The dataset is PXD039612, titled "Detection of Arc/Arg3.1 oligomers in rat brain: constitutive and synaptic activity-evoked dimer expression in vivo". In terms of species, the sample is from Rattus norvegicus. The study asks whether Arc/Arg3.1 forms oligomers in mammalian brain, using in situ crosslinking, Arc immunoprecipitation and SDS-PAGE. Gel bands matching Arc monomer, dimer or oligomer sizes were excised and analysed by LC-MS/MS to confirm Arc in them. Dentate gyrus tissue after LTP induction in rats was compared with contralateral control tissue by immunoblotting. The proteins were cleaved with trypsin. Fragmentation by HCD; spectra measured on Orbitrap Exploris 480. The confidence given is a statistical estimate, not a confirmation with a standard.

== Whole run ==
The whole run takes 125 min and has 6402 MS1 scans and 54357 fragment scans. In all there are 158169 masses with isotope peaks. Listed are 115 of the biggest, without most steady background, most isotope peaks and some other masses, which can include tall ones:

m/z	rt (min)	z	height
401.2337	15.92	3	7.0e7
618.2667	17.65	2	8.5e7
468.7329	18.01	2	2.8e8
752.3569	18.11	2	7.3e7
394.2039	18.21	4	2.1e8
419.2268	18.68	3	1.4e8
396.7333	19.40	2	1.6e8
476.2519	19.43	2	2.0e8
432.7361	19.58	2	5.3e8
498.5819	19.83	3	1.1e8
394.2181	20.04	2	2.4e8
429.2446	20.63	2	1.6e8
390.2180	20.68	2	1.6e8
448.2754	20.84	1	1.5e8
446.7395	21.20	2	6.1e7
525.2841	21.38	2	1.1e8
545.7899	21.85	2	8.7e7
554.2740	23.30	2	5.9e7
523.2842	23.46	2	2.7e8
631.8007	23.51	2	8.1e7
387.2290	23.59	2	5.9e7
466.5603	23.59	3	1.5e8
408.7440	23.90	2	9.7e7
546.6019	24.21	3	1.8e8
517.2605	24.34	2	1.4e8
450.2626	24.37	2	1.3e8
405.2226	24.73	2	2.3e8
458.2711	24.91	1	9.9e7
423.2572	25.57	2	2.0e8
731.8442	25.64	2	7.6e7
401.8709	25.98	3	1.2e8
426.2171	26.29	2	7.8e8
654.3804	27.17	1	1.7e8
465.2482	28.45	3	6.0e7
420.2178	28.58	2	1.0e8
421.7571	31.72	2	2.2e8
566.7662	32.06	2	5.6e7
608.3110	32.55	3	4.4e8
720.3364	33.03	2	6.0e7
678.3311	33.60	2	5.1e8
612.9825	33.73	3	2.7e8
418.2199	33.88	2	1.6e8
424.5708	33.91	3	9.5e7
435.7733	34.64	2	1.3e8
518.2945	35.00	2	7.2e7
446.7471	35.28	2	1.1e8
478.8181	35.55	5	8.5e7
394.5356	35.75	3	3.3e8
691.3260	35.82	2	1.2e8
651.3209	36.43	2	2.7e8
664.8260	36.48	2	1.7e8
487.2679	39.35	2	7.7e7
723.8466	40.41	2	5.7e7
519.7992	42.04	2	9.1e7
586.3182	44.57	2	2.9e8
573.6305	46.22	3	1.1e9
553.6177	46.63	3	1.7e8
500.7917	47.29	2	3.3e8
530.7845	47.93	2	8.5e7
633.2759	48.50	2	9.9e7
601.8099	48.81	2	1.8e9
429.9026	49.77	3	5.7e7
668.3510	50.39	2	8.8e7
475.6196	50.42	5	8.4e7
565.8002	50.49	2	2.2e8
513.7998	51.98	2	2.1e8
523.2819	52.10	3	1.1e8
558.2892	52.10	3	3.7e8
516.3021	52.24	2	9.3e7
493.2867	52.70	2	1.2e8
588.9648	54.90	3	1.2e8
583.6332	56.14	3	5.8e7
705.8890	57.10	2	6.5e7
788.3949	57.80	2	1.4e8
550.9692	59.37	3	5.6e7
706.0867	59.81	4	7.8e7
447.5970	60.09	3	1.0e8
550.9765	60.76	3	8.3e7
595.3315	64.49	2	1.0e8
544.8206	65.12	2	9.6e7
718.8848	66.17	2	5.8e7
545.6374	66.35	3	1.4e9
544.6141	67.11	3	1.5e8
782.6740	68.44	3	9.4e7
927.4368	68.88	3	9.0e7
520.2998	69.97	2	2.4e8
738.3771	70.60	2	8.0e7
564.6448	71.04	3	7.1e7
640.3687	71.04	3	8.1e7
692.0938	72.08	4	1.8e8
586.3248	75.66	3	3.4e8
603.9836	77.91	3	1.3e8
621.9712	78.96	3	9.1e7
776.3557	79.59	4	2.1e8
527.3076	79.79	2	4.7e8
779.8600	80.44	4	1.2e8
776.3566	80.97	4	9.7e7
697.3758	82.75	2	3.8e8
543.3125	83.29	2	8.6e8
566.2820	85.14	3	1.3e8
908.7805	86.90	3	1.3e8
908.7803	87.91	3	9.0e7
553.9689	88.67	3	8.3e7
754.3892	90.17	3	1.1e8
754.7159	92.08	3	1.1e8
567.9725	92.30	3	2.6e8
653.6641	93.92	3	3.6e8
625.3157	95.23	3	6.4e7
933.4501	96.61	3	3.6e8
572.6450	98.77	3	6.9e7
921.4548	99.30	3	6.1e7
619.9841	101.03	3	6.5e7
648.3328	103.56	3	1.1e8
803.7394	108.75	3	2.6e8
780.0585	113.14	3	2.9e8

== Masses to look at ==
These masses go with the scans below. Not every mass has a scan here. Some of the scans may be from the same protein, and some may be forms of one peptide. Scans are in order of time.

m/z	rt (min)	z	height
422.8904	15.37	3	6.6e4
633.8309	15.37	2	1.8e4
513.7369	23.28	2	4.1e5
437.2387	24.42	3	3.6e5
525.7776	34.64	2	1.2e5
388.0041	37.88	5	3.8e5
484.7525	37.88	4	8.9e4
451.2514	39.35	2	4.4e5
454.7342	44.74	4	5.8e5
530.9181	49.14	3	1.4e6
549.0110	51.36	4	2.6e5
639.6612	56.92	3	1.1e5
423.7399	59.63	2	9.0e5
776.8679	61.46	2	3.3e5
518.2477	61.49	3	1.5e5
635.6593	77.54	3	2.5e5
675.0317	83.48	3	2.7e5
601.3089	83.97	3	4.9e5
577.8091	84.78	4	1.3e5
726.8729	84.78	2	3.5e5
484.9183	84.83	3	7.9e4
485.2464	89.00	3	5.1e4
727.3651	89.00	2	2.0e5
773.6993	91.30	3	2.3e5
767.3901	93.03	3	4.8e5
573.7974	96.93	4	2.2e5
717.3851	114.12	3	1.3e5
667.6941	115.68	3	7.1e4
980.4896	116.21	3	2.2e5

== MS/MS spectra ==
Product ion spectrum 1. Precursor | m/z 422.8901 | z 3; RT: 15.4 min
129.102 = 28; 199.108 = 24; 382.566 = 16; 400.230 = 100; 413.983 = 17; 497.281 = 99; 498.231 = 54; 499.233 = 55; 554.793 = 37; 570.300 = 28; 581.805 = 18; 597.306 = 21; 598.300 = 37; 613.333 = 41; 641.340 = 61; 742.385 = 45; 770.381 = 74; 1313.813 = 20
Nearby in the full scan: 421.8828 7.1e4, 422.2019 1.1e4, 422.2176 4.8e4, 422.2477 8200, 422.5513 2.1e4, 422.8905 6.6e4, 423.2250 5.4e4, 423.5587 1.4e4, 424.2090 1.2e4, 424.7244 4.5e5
Matches:
* SASRPAAEPPGAR | 0.90
Peak annotations:
400.230	y4+
497.281	y5+ +P
554.793	y11++
570.300	b6+
641.340	b7+ +A
770.381	b8+ +E
581.805	y12-NH3++
742.385	a8+

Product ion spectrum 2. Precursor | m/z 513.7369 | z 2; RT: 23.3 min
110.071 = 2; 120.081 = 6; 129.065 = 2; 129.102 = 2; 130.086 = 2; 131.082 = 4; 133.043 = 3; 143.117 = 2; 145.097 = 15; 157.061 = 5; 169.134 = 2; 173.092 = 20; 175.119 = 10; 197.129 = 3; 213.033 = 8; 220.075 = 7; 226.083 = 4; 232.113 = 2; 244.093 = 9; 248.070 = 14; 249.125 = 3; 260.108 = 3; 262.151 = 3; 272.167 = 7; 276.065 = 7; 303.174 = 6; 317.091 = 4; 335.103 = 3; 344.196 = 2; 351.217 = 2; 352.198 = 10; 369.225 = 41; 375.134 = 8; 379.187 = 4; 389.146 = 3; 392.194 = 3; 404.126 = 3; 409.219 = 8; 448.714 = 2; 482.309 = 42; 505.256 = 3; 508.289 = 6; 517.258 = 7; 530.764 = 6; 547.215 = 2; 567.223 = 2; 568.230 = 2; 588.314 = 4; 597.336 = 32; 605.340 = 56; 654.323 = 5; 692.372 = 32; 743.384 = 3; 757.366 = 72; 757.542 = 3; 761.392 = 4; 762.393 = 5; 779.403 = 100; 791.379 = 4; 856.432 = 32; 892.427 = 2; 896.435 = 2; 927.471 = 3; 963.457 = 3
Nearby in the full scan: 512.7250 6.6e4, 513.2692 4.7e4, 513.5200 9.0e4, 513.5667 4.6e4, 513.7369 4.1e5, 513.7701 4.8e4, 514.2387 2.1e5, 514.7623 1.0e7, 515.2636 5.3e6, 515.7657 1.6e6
Matches:
* SC[+57.0215]SSPVFSR | 0.99
Peak annotations:
175.119	y1+ +R
262.151	y2+ +S
409.219	y3+ +F
508.289	y4+ +V
605.340	y5+ +P
303.174	y5++
692.372	y6+ +S
779.403	y7+ +S
248.070	b2+ +SC[+57.0215]
335.103	b3+ +S
392.194	y3-NH3+
588.314	y5-NH3+
761.392	y7-H2O+
317.091	b3-H2O+
404.126	b4-H2O+
220.075	a2+
169.134	int(PV-CO)
197.129	int(PV)
344.196	int(PVF)
120.081	F immonium
133.043	C(cam) immonium

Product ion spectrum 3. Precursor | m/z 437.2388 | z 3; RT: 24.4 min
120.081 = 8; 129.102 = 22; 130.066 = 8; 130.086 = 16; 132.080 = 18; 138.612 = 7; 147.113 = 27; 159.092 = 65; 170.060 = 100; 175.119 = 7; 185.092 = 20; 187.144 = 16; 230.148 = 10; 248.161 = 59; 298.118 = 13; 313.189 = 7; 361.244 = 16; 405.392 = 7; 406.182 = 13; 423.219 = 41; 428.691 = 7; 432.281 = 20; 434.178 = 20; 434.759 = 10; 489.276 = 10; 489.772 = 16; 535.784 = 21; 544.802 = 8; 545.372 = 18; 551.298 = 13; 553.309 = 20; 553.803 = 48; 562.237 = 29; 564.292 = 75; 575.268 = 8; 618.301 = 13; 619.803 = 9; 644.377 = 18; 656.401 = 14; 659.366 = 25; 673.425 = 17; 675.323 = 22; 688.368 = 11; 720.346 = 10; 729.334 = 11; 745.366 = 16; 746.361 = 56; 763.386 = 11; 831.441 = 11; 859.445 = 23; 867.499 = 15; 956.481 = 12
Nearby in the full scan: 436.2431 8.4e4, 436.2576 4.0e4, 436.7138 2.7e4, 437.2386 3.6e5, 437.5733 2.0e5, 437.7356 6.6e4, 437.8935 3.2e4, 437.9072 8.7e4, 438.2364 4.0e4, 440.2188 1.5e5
Matches:
* WQQGHQLAITK | 0.99
Peak annotations:
147.113	y1+ +K
248.161	y2+ +T
361.244	y3+ +I
432.281	y4+ +A
545.372	y5+ +L
673.425	y6+ +Q
867.499	y8+ +GH
129.102	y1-H2O+
130.086	y1-NH3+
230.148	y2-H2O+
656.401	y6-NH3+
489.276	y9-H2O++
489.772	y9-NH3++
553.309	y10-H2O++
553.803	y10-NH3++
298.118	b2-NH3+
313.189	int(QLA)
159.092	W immonium

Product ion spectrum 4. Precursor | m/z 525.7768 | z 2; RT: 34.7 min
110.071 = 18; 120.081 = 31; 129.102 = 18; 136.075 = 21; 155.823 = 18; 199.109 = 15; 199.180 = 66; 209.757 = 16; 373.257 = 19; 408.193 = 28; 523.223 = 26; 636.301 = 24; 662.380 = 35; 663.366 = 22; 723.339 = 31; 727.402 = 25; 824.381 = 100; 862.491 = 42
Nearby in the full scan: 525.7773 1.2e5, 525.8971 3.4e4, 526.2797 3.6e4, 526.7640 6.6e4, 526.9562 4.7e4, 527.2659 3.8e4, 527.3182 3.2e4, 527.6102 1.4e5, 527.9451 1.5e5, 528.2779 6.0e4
Matches:
* LLTSLDC[+71.0371]SK | 0.75
Peak annotations:
408.193	y3+ +C[+71.0371]SK
523.223	y4+ +D
636.301	y5+ +L
723.339	y6+ +S
824.381	y7+ +T
129.102	y1-H2O+
199.180	a2+

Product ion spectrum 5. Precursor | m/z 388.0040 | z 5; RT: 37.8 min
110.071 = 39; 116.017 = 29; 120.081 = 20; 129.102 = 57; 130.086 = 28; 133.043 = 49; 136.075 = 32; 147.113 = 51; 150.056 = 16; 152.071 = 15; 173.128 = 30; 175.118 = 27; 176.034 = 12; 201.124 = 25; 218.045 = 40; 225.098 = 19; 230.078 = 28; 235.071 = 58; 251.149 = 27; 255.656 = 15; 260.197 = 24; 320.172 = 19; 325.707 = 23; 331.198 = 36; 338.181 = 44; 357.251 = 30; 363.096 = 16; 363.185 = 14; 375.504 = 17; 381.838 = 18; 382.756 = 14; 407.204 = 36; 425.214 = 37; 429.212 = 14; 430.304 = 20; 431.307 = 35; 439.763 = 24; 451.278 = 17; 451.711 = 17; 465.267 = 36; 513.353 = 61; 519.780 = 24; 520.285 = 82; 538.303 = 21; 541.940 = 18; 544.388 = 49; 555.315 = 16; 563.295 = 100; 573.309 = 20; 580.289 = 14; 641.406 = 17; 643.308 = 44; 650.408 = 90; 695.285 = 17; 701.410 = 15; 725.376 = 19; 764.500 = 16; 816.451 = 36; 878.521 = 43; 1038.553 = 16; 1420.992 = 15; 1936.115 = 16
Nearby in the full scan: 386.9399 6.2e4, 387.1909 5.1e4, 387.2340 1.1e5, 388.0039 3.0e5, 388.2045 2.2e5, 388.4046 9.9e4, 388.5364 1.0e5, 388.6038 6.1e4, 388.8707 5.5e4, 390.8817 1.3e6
Matches:
* LSLHSLC[+57.0215]SC[+57.0215]DIHRPLK | 0.95
Peak annotations:
147.113	y1+ +K
260.197	y2+ +L
357.251	y3+ +P
513.353	y4+ +R
650.408	y5+ +H
325.707	y5++
878.521	y7+ +DI
439.763	y7++
1038.553	y8+ +C[+57.0215]
519.780	y8++
563.295	y9++ +S
643.308	y10++ +C[+57.0215]
429.212	y10+++
201.124	b2+ +LS
538.303	b5+ +LHS
129.102	y1-H2O+
130.086	y1-NH3+
520.285	b5-H2O+
173.128	a2+
225.098	int(HS)
251.149	int(LH)
320.172	int(SLH-H2O)
338.181	int(SLH)
363.096	int(SC[+57.0215]D)
425.214	int(SLHS)
110.071	H immonium
133.043	C(cam) immonium

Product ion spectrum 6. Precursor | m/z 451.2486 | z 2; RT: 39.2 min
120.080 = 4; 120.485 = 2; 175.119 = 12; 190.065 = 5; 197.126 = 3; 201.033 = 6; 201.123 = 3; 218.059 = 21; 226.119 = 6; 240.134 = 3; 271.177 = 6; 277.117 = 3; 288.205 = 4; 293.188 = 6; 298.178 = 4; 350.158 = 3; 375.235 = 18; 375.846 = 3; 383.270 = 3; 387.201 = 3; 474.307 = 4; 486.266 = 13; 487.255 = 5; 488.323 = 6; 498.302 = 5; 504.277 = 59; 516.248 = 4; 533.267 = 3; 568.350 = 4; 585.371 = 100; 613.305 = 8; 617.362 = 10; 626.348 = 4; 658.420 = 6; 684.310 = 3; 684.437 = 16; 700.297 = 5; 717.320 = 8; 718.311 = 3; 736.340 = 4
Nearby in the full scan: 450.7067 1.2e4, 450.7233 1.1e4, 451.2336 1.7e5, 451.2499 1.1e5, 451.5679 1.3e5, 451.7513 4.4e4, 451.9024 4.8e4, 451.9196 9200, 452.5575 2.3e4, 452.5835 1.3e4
Matches:
* GC[+57.0215]VPSLIR | 0.98
Peak annotations:
175.119	y1+ +R
288.205	y2+ +I
488.323	y4+ +SL
585.371	y5+ +P
293.188	y5++
684.437	y6+ +V
218.059	b2+ +GC[+57.0215]
271.177	y2-NH3+
568.350	y5-NH3+
190.065	a2+
201.123	int(SL)
298.178	int(PSL)

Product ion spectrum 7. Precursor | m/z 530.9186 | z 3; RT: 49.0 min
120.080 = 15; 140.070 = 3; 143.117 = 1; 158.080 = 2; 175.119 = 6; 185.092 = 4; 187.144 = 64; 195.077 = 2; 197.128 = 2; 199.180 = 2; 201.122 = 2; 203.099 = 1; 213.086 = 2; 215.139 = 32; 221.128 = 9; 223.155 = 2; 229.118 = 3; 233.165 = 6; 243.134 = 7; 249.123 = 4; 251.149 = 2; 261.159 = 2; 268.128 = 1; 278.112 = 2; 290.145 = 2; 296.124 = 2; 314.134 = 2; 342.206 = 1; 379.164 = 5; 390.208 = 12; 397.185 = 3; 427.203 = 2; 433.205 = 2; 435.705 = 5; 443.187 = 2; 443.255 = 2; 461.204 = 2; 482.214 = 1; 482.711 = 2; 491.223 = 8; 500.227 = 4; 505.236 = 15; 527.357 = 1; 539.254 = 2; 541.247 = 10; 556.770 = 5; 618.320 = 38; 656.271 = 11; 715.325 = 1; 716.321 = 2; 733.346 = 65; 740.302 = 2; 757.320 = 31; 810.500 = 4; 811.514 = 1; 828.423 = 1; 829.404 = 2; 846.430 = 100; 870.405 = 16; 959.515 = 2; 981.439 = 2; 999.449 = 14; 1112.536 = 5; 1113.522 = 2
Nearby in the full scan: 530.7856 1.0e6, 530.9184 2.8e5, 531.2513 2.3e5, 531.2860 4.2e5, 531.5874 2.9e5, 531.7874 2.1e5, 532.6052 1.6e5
Matches:
* ETTFLEITDNHDR | 0.99
Peak annotations:
175.119	y1+ +R
290.145	y2+ +D
427.203	y3+ +H
541.247	y4+ +N
656.271	y5+ +D
757.320	y6+ +T
379.164	y6++
870.405	y7+ +I
435.705	y7++
999.449	y8+ +E
500.227	y8++
1112.536	y9+ +L
556.770	y9++
981.439	y8-H2O+
491.223	y8-H2O++
213.086	b2-H2O+
314.134	b3-H2O+
461.204	b4-H2O+
203.099	a2+
120.080	F immonium
Likely also present: TLLDIDNTR, 2+, precursor 530.78. Ions: b2+ 215.139, y3+ 390.208, y4+ 505.236, y5+ 618.320, y6+ 733.346, y7+ 846.430, y8+ 959.515

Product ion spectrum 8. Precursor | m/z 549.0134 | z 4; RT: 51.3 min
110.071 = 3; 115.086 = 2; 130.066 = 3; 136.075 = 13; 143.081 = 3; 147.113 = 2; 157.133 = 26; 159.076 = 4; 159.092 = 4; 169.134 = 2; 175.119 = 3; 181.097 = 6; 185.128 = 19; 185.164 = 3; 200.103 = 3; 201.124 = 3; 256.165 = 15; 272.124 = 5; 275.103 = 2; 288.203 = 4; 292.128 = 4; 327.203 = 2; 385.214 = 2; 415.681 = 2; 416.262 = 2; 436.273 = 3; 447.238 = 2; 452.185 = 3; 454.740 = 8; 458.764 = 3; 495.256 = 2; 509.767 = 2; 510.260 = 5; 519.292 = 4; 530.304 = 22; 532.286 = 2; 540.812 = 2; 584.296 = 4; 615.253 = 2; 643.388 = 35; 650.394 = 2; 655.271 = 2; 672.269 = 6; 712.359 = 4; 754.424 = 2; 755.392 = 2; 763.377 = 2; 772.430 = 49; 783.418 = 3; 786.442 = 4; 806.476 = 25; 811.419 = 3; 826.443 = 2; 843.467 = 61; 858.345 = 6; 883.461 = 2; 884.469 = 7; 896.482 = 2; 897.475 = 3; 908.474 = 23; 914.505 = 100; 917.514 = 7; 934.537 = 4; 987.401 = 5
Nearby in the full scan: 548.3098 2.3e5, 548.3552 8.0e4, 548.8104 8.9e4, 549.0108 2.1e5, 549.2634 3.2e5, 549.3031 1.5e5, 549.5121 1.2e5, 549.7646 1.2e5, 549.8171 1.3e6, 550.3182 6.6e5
Matches:
* DAQHYGWEVAQPVQHNWK | 0.99
Peak annotations:
147.113	y1+ +K
447.238	y3+ +NW
584.296	y4+ +H
712.359	y5+ +Q
811.419	y6+ +V
908.474	y7+ +P
454.740	y7++
452.185	b4+
615.253	b5+ +Y
672.269	b6+ +G
858.345	b7+ +W
987.401	b8+ +E
510.260	y8-NH3++
159.076	a2+
110.071	H immonium
136.075	Y immonium
159.092	W immonium
Likely also present: ALAAELNQLR, 2+, precursor 549.82. Ions: y1+ 175.119, b2+ 185.128, b3+ 256.165, y2+ 288.203, b4+ 327.203, y3+ 416.262, y4+ 530.304, y5+ 643.388, y6+ 772.430, y7+ 843.467, y8+ 914.505

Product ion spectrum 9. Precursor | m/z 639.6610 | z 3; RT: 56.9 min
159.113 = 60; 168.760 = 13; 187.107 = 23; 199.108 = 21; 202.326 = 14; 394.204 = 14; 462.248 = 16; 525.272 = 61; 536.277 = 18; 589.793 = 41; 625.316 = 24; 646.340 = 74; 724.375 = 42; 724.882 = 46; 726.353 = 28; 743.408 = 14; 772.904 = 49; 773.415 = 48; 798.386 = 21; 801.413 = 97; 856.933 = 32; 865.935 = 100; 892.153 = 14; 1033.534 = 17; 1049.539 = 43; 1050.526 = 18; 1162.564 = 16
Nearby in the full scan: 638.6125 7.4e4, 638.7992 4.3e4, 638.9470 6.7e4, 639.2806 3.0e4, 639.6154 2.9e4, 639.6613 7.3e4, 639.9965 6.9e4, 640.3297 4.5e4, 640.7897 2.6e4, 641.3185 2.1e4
Matches:
* SVEGPGVLEPSLEEYRR | 0.90
Peak annotations:
1049.539	y8+
525.272	y8++
589.793	y9++ +E
646.340	y10++ +L
724.375	y12++ +GV
772.904	y13++ +P
801.413	y14++ +G
865.935	y15++ +E
187.107	b2+ +SV
856.933	y15-H2O++
159.113	a2+
724.882	y12++ M+1

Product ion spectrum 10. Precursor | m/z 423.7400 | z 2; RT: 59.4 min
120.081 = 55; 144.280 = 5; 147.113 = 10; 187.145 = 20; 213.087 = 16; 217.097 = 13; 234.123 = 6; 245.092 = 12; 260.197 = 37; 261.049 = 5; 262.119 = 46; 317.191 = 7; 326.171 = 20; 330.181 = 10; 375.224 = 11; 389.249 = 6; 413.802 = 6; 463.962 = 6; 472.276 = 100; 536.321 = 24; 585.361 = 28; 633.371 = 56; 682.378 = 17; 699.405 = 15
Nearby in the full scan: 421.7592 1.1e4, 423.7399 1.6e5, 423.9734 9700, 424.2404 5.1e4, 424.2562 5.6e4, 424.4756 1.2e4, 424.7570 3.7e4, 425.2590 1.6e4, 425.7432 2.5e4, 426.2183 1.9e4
Matches:
* FNIPDLK | 0.99
Peak annotations:
147.113	y1+ +K
260.197	y2+ +L
375.224	y3+ +D
472.276	y4+ +P
585.361	y5+ +I
699.405	y6+ +N
262.119	b2+ +FN
682.378	y6-NH3+
245.092	b2-NH3+
234.123	a2+
213.087	int(PD)
326.171	int(IPD)
120.081	F immonium

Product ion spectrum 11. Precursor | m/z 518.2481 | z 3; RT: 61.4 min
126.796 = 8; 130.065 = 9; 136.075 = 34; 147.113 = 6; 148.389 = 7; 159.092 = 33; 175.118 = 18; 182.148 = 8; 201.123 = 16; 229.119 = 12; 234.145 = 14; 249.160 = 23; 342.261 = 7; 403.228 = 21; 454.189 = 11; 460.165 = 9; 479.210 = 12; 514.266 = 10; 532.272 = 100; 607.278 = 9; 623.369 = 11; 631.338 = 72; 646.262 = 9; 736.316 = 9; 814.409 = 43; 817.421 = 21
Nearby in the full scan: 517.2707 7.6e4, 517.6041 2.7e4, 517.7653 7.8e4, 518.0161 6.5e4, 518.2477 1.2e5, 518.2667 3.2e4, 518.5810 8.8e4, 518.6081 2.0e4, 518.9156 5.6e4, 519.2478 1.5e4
Matches:
* LYSDEQWVEVER | 0.98
Peak annotations:
175.118	y1+ +R
403.228	y3+ +VE
532.272	y4+ +E
631.338	y5+ +V
817.421	y6+ +W
479.210	b4+
736.316	b6+ +EQ
514.266	y4-H2O+
249.160	a2+
201.123	int(VE-CO)
229.119	int(VE)
460.165	int(SDEQ)
136.075	Y immonium
159.092	W immonium

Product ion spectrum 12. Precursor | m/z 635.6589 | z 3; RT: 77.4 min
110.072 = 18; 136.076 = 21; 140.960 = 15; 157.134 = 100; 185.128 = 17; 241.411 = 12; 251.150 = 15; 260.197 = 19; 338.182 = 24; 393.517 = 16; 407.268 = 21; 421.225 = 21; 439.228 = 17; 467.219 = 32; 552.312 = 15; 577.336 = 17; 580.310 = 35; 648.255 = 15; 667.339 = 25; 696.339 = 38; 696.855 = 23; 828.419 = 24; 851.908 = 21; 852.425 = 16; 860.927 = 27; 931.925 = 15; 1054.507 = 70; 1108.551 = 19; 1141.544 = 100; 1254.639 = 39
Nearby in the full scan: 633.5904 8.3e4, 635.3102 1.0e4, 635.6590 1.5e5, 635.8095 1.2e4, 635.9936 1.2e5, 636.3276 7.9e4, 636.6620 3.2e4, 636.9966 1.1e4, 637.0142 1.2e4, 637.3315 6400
Matches:
* AIESIHLSPEEYEFLK | 0.99
Peak annotations:
260.197	y2+ +LK
407.268	y3+ +F
828.419	y6+ +EYE
1054.507	y8+ +PE
1141.544	y9+ +S
1254.639	y10+ +L
696.339	y11++ +H
860.927	y14++ +ESI
185.128	b2+ +AI
851.908	y14-H2O++
852.425	y14-NH3++
157.134	a2+
251.150	int(IH)
338.182	int(SIH)
648.255	int(PEEYE)
110.072	H immonium
136.076	Y immonium

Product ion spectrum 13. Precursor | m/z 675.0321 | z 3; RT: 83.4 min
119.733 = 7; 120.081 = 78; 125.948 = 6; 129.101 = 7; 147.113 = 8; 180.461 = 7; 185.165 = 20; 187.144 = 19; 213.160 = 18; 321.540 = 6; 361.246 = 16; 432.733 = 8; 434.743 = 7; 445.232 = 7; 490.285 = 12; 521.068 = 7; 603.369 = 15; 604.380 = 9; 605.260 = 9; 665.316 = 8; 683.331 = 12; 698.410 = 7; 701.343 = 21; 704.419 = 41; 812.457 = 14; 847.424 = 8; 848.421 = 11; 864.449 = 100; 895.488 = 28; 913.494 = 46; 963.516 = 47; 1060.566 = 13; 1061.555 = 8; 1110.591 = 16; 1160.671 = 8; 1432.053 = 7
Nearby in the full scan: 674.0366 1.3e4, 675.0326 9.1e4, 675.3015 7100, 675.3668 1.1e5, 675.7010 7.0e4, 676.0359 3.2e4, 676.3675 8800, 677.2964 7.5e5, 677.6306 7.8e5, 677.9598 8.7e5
Matches:
* LVLKEDNTFVC[+57.0215]TLETLK | 0.99
Peak annotations:
147.113	y1+ +K
361.246	y3+ +TL
490.285	y4+ +E
603.369	y5+ +L
704.419	y6+ +T
864.449	y7+ +C[+57.0215]
432.733	y7++
963.516	y8+ +V
1110.591	y9+ +F
213.160	b2+ +LV
698.410	b6+
812.457	b7+ +N
913.494	b8+ +T
1060.566	b9+ +F
129.101	y1-H2O+
847.424	y7-NH3+
895.488	b8-H2O+
185.165	a2+
445.232	int(TLET)
120.081	F immonium

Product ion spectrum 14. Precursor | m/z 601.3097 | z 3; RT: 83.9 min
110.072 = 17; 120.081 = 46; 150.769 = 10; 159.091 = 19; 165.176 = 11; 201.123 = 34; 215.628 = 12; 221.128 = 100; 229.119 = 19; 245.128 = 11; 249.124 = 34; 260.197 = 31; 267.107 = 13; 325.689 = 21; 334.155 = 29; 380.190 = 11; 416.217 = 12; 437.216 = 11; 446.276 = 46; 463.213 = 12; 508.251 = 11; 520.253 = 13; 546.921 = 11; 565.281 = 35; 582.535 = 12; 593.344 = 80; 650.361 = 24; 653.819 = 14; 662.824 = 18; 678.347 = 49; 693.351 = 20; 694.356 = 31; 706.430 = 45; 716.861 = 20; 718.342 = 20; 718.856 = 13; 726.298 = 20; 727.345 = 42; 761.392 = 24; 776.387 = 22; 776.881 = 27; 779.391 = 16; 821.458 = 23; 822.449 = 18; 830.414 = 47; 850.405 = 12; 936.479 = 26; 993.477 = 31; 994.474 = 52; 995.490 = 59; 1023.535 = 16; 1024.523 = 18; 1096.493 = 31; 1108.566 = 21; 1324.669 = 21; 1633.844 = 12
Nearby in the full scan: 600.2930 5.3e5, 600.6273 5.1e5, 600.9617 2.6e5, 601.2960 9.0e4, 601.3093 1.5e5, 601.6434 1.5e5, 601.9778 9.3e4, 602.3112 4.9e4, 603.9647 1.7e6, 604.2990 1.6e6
Matches:
* GALEHGITSDDIFWLK | 0.99
Peak annotations:
260.197	y2+ +LK
446.276	y3+ +W
593.344	y4+ +F
706.430	y5+ +I
821.458	y6+ +D
936.479	y7+ +D
508.251	b5+
565.281	b6+ +G
678.347	b7+ +I
779.391	b8+ +T
1096.493	b11+ +SDD
761.392	b8-H2O+
650.361	a7+
380.190	int(LEH)
437.216	int(LEHG)
110.072	H immonium
120.081	F immonium
159.091	W immonium

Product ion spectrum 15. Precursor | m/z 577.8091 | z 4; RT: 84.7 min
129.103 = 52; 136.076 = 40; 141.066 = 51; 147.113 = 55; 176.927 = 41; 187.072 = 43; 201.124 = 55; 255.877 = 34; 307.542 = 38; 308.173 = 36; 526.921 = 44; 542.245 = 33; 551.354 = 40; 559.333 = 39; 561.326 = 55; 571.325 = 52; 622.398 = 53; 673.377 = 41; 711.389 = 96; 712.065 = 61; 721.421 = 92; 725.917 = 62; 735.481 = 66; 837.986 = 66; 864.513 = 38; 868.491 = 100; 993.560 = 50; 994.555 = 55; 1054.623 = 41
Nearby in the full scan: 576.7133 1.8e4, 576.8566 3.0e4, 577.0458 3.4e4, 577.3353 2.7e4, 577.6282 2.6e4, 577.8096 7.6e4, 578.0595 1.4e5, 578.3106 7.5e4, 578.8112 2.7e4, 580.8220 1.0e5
Matches:
* TDLEMQIENLKEELAYLKK | 0.90
Peak annotations:
147.113	y1+ +K
551.354	y4+ +YLK
622.398	y5+ +A
735.481	y6+ +L
864.513	y7+ +E
993.560	y8+ +E
561.326	y9++ +K
129.103	y1-H2O+
136.076	Y immonium
994.555	y8+ M+1

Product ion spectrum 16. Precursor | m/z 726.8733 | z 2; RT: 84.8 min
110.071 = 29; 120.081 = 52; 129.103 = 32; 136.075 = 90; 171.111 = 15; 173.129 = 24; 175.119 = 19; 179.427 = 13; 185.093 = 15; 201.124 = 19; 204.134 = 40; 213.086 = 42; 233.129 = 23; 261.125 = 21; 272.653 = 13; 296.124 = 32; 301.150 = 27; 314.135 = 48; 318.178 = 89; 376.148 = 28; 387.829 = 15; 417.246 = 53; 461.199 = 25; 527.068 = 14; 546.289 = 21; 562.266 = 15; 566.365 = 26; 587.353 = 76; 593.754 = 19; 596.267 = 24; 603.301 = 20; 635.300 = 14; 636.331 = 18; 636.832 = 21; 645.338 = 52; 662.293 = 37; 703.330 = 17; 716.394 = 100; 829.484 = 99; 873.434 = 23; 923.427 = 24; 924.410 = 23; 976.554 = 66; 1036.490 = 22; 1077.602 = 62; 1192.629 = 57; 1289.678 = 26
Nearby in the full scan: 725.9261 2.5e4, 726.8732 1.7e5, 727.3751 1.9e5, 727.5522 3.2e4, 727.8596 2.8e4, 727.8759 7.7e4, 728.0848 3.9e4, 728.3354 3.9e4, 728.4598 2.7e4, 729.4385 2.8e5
Matches:
* YPDTFLEGIVNGK | 0.99
Peak annotations:
204.134	y2+ +GK
318.178	y3+ +N
417.246	y4+ +V
587.353	y6+ +GI
716.394	y7+ +E
829.484	y8+ +L
976.554	y9+ +F
1077.602	y10+ +T
1192.629	y11+ +D
1289.678	y12+ +P
645.338	y12++
261.125	b2+ +YP
376.148	b3+ +D
923.427	b8+
1036.490	b9+ +I
129.103	y1-H2O+
301.150	y3-NH3+
636.331	y12-H2O++
636.832	y12-NH3++
233.129	a2+
185.093	int(PD-CO)
213.086	int(PD)
296.124	int(PDT-H2O)
314.135	int(PDT)
703.330	int(PDTFLE)
120.081	F immonium
136.075	Y immonium

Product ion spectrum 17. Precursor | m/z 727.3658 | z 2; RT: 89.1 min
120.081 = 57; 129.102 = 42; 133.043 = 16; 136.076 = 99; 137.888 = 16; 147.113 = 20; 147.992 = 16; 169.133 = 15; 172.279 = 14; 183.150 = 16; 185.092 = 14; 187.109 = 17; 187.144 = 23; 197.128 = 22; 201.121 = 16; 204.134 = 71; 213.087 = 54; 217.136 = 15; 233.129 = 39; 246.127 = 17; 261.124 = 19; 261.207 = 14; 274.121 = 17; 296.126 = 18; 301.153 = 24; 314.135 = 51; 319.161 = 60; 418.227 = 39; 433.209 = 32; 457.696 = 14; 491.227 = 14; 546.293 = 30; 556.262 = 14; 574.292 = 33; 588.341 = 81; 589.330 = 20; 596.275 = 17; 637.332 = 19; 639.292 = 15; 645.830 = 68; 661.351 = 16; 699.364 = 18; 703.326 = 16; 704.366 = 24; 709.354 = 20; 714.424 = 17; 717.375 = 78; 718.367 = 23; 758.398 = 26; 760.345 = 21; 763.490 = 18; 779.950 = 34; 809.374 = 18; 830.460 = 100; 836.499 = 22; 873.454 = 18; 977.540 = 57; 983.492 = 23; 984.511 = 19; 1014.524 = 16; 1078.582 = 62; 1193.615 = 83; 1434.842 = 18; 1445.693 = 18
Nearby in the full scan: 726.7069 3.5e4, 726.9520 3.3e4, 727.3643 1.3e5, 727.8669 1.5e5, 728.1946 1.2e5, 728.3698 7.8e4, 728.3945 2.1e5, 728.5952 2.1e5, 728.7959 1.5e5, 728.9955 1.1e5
Relative to scan 16, this peptide measures about 0.99 Da heavier. Recurring here: scan 16's b2+ and y2+. Moved by the same mass: scan 16's y3+ to 319.161, y4+ to 418.227, y6+ to 588.341, y7+ to 717.375, y8+ to 830.460.
Matches:
* YPDTFLEGIVN[+0.9840]GK | 0.99
Peak annotations:
147.113	y1+ +K
204.134	y2+ +G
319.161	y3+ +N[+0.9840]
418.227	y4+ +V
588.341	y6+ +GI
717.375	y7+ +E
830.460	y8+ +L
977.540	y9+ +F
1078.582	y10+ +T
1193.615	y11+ +D
645.830	y12++ +P
261.124	b2+ +YP
129.102	y1-H2O+
187.109	y2-NH3+
301.153	y3-H2O+
699.364	y7-H2O+
233.129	a2+
718.367	precursor-H2O++
185.092	int(PD-CO)
213.087	int(PD)
296.126	int(PDT-H2O)
314.135	int(PDT)
703.326	int(PDTFLE)
120.081	F immonium
136.076	Y immonium

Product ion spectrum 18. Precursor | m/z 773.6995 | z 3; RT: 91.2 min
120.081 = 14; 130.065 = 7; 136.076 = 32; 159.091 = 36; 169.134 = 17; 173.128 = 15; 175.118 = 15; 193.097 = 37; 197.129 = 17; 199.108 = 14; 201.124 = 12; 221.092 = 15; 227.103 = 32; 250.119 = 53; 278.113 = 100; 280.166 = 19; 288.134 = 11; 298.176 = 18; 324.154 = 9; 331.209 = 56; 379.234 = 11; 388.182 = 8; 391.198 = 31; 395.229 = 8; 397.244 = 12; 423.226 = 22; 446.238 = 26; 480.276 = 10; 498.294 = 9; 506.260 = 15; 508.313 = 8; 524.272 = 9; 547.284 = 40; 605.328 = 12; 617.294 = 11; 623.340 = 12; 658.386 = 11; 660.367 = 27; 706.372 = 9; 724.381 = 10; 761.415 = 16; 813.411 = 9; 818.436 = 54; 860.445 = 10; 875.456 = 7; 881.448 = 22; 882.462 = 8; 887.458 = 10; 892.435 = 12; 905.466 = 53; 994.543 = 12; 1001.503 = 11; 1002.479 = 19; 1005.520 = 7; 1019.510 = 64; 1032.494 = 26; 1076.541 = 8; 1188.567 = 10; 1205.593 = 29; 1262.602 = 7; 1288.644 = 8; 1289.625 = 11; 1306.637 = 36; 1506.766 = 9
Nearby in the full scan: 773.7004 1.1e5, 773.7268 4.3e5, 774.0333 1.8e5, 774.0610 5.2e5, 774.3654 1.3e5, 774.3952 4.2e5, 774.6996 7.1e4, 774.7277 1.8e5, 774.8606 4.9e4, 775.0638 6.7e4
Matches:
* SSNVLSEDQDSYLC[+57.0215]NVTLFK | 0.60
Peak annotations:
508.313	y4+
881.448	y7+ +C[+57.0215]NV
994.543	y8+ +L
388.182	b4+
120.081	F immonium
136.076	Y immonium

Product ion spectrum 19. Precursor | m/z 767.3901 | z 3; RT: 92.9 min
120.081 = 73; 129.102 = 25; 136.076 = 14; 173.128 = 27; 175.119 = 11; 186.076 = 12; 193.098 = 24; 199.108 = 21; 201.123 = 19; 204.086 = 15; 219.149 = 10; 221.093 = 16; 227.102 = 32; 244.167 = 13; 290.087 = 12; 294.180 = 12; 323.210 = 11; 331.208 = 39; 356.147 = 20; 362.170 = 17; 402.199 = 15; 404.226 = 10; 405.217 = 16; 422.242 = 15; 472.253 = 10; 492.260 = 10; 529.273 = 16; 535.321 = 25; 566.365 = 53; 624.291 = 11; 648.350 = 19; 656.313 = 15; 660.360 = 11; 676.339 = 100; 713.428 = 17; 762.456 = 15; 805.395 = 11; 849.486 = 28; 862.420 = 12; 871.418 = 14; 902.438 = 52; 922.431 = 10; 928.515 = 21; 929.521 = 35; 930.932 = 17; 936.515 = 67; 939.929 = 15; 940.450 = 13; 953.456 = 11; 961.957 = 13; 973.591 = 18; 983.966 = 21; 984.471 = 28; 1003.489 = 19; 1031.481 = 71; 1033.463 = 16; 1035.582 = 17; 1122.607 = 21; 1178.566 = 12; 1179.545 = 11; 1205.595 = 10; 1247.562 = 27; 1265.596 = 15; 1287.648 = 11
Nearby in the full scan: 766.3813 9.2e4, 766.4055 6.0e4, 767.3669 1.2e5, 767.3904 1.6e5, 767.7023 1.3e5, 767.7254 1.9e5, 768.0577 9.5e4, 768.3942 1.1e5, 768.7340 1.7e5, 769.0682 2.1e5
Matches:
* SRLDGFPEEFSVSSNIIQFK | 0.99
Peak annotations:
294.180	y2+ +FK
422.242	y3+ +Q
535.321	y4+ +I
762.456	y6+ +NI
849.486	y7+ +S
936.515	y8+ +S
1035.582	y9+ +V
1122.607	y10+ +S
472.253	b4+
529.273	b5+ +G
676.339	b6+ +F
902.438	b8+ +PE
1031.481	b9+ +E
1178.566	b10+ +F
1265.596	b11+ +S
129.102	y1-H2O+
404.226	y3-H2O+
405.217	y3-NH3+
1247.562	b11-H2O+
624.291	b11-H2O++
648.350	a6+
1003.489	a9+
199.108	int(PE-CO)
227.102	int(PE)
356.147	int(PEE)
402.199	int(SSNI)
120.081	F immonium

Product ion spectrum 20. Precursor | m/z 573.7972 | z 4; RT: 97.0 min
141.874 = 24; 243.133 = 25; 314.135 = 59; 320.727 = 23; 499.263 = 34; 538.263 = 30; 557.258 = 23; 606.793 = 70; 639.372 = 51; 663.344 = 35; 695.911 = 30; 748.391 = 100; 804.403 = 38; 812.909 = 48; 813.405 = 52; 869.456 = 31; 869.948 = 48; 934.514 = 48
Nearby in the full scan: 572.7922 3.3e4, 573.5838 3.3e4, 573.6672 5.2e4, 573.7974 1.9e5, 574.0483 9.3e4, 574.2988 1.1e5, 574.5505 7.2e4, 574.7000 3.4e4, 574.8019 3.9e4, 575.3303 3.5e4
Matches: not identified

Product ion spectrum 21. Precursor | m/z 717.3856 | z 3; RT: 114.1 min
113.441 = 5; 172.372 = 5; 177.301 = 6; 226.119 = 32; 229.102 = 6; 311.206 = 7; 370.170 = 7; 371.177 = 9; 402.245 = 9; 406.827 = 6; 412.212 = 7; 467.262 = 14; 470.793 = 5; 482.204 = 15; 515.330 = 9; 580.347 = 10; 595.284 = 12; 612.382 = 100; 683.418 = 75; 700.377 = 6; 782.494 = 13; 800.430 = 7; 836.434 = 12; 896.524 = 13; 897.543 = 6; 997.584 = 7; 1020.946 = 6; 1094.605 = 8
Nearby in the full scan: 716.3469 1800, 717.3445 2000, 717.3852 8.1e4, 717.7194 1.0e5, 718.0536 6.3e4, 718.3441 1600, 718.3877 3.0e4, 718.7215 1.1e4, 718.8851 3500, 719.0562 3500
Matches:
* C[+57.0215]LPQ[-17.0265]IQLYGPTNVAPIINR | 0.70
Peak annotations:
402.245	y3+ +INR
515.330	y4+ +I
612.382	y5+ +P
683.418	y6+ +A
782.494	y7+ +V
896.524	y8+ +N
997.584	y9+ +T
371.177	b3+ +C[+57.0215]LP
482.204	b4+ +Q[-17.0265]
595.284	b5+ +I
836.434	b7+ +QL
370.170	int(GPTN)

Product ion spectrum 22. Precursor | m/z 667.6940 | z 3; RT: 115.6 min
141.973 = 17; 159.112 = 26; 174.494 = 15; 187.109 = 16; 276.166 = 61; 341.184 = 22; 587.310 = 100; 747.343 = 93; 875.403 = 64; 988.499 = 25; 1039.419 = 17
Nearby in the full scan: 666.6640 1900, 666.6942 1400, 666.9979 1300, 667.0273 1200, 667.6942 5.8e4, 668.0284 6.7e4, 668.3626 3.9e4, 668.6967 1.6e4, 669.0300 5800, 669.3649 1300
Matches:
* SVATLILDSLLQC[+57.0215]PVDTR | 0.90
Peak annotations:
276.166	y2+ +TR
587.310	y5+ +PVD
747.343	y6+ +C[+57.0215]
875.403	y7+ +Q
988.499	y8+ +L
187.109	b2+ +SV
341.184	b4-H2O+
159.112	a2+

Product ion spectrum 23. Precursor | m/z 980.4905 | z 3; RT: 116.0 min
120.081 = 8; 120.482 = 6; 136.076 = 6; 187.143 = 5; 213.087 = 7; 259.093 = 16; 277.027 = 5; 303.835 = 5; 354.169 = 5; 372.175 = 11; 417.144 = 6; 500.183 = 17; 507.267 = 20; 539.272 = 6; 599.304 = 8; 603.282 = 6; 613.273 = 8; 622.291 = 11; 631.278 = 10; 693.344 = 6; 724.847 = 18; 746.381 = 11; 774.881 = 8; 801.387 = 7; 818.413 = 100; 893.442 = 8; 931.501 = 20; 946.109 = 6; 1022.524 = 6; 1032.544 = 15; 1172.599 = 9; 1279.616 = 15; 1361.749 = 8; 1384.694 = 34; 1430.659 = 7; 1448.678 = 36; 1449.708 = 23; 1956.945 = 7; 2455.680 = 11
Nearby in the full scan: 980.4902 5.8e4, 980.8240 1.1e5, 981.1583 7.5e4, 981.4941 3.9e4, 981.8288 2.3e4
Matches: unassigned

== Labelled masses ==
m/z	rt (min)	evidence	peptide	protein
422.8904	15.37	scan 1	SASRPAAEPPGAR	Fam171a2
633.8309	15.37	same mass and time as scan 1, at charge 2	SASRPAAEPPGAR	Fam171a2
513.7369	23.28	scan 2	SC[+57.0215]SSPVFSR	Cpne6
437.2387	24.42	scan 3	WQQGHQLAITK	Prorp
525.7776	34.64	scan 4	LLTSLDC[+71.0371]SK (uncertain)	Kctd4, if the peptide is right
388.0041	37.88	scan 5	LSLHSLC[+57.0215]SC[+57.0215]DIHRPLK	Cpne6
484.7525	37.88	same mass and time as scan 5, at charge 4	LSLHSLC[+57.0215]SC[+57.0215]DIHRPLK	Cpne6
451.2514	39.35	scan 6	GC[+57.0215]VPSLIR	Txnrd2
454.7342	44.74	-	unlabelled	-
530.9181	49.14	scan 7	ETTFLEITDNHDR	Kctd4
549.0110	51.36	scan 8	DAQHYGWEVAQPVQHNWK	Txnrd2
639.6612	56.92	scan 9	SVEGPGVLEPSLEEYRR	Fam171a2
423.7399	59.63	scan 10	FNIPDLK	Atp6v1c1
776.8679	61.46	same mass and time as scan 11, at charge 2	LYSDEQWVEVER	Cpne6
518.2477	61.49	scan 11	LYSDEQWVEVER	Cpne6
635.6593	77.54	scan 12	AIESIHLSPEEYEFLK	Prorp
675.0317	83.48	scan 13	LVLKEDNTFVC[+57.0215]TLETLK	Kctd4
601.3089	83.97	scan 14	GALEHGITSDDIFWLK	Txnrd2
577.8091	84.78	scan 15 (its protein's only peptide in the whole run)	TDLEMQIENLKEELAYLKK	Krt19 (or a close relative) (rests on one peptide)
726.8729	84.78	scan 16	YPDTFLEGIVNGK	Kctd4
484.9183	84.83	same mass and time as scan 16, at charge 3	YPDTFLEGIVNGK	Kctd4
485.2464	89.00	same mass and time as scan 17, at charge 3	YPDTFLEGIVN[+0.9840]GK	Kctd4
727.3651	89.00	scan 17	YPDTFLEGIVN[+0.9840]GK	Kctd4
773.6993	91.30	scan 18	SSNVLSEDQDSYLC[+57.0215]NVTLFK (uncertain)	Atp6v1c1, if the peptide is right
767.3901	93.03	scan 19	SRLDGFPEEFSVSSNIIQFK	Kctd4
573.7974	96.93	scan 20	unlabelled	-
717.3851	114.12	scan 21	C[+57.0215]LPQ[-17.0265]IQLYGPTNVAPIINR (uncertain)	Cpne6, if the peptide is right
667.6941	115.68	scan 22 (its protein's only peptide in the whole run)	SVATLILDSLLQC[+57.0215]PVDTR	Actr10 (rests on one peptide)
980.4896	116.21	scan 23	unlabelled	-

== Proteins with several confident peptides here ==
- Scans 1 and 9: 2 peptides of Family with sequence similarity 171, member A2 (Fam171a2, D3ZT47). These scans cover residues 421-433 and 445-461 of its 822 residues.
- Scans 2, 5 and 11: 3 peptides of Copine-6 (Cpne6, A6KH05). These scans cover residues 48-59, 65-73 and 209-224 of its 557 residues. Scan 21 may belong here too.
- Scans 3 and 12: 2 peptides of Mitochondrial ribonuclease P catalytic subunit (Prorp, B5DF07). These scans cover residues 354-369 and 520-530 of its 587 residues.
- Scans 6, 8 and 14: 3 peptides of Thioredoxin reductase 2, mitochondrial (Txnrd2, Q9Z0J5). These scans cover residues 111-128, 202-217 and 280-287 of its 526 residues.
- Scans 7, 13, 16, 17 and 19: 4 peptides of Potassium channel tetramerization domain containing 4 (Kctd4, D3ZXL9). These scans cover residues 54-66, 139-151, 178-197 and 208-224 of its 259 residues. Scan 4 may belong here too.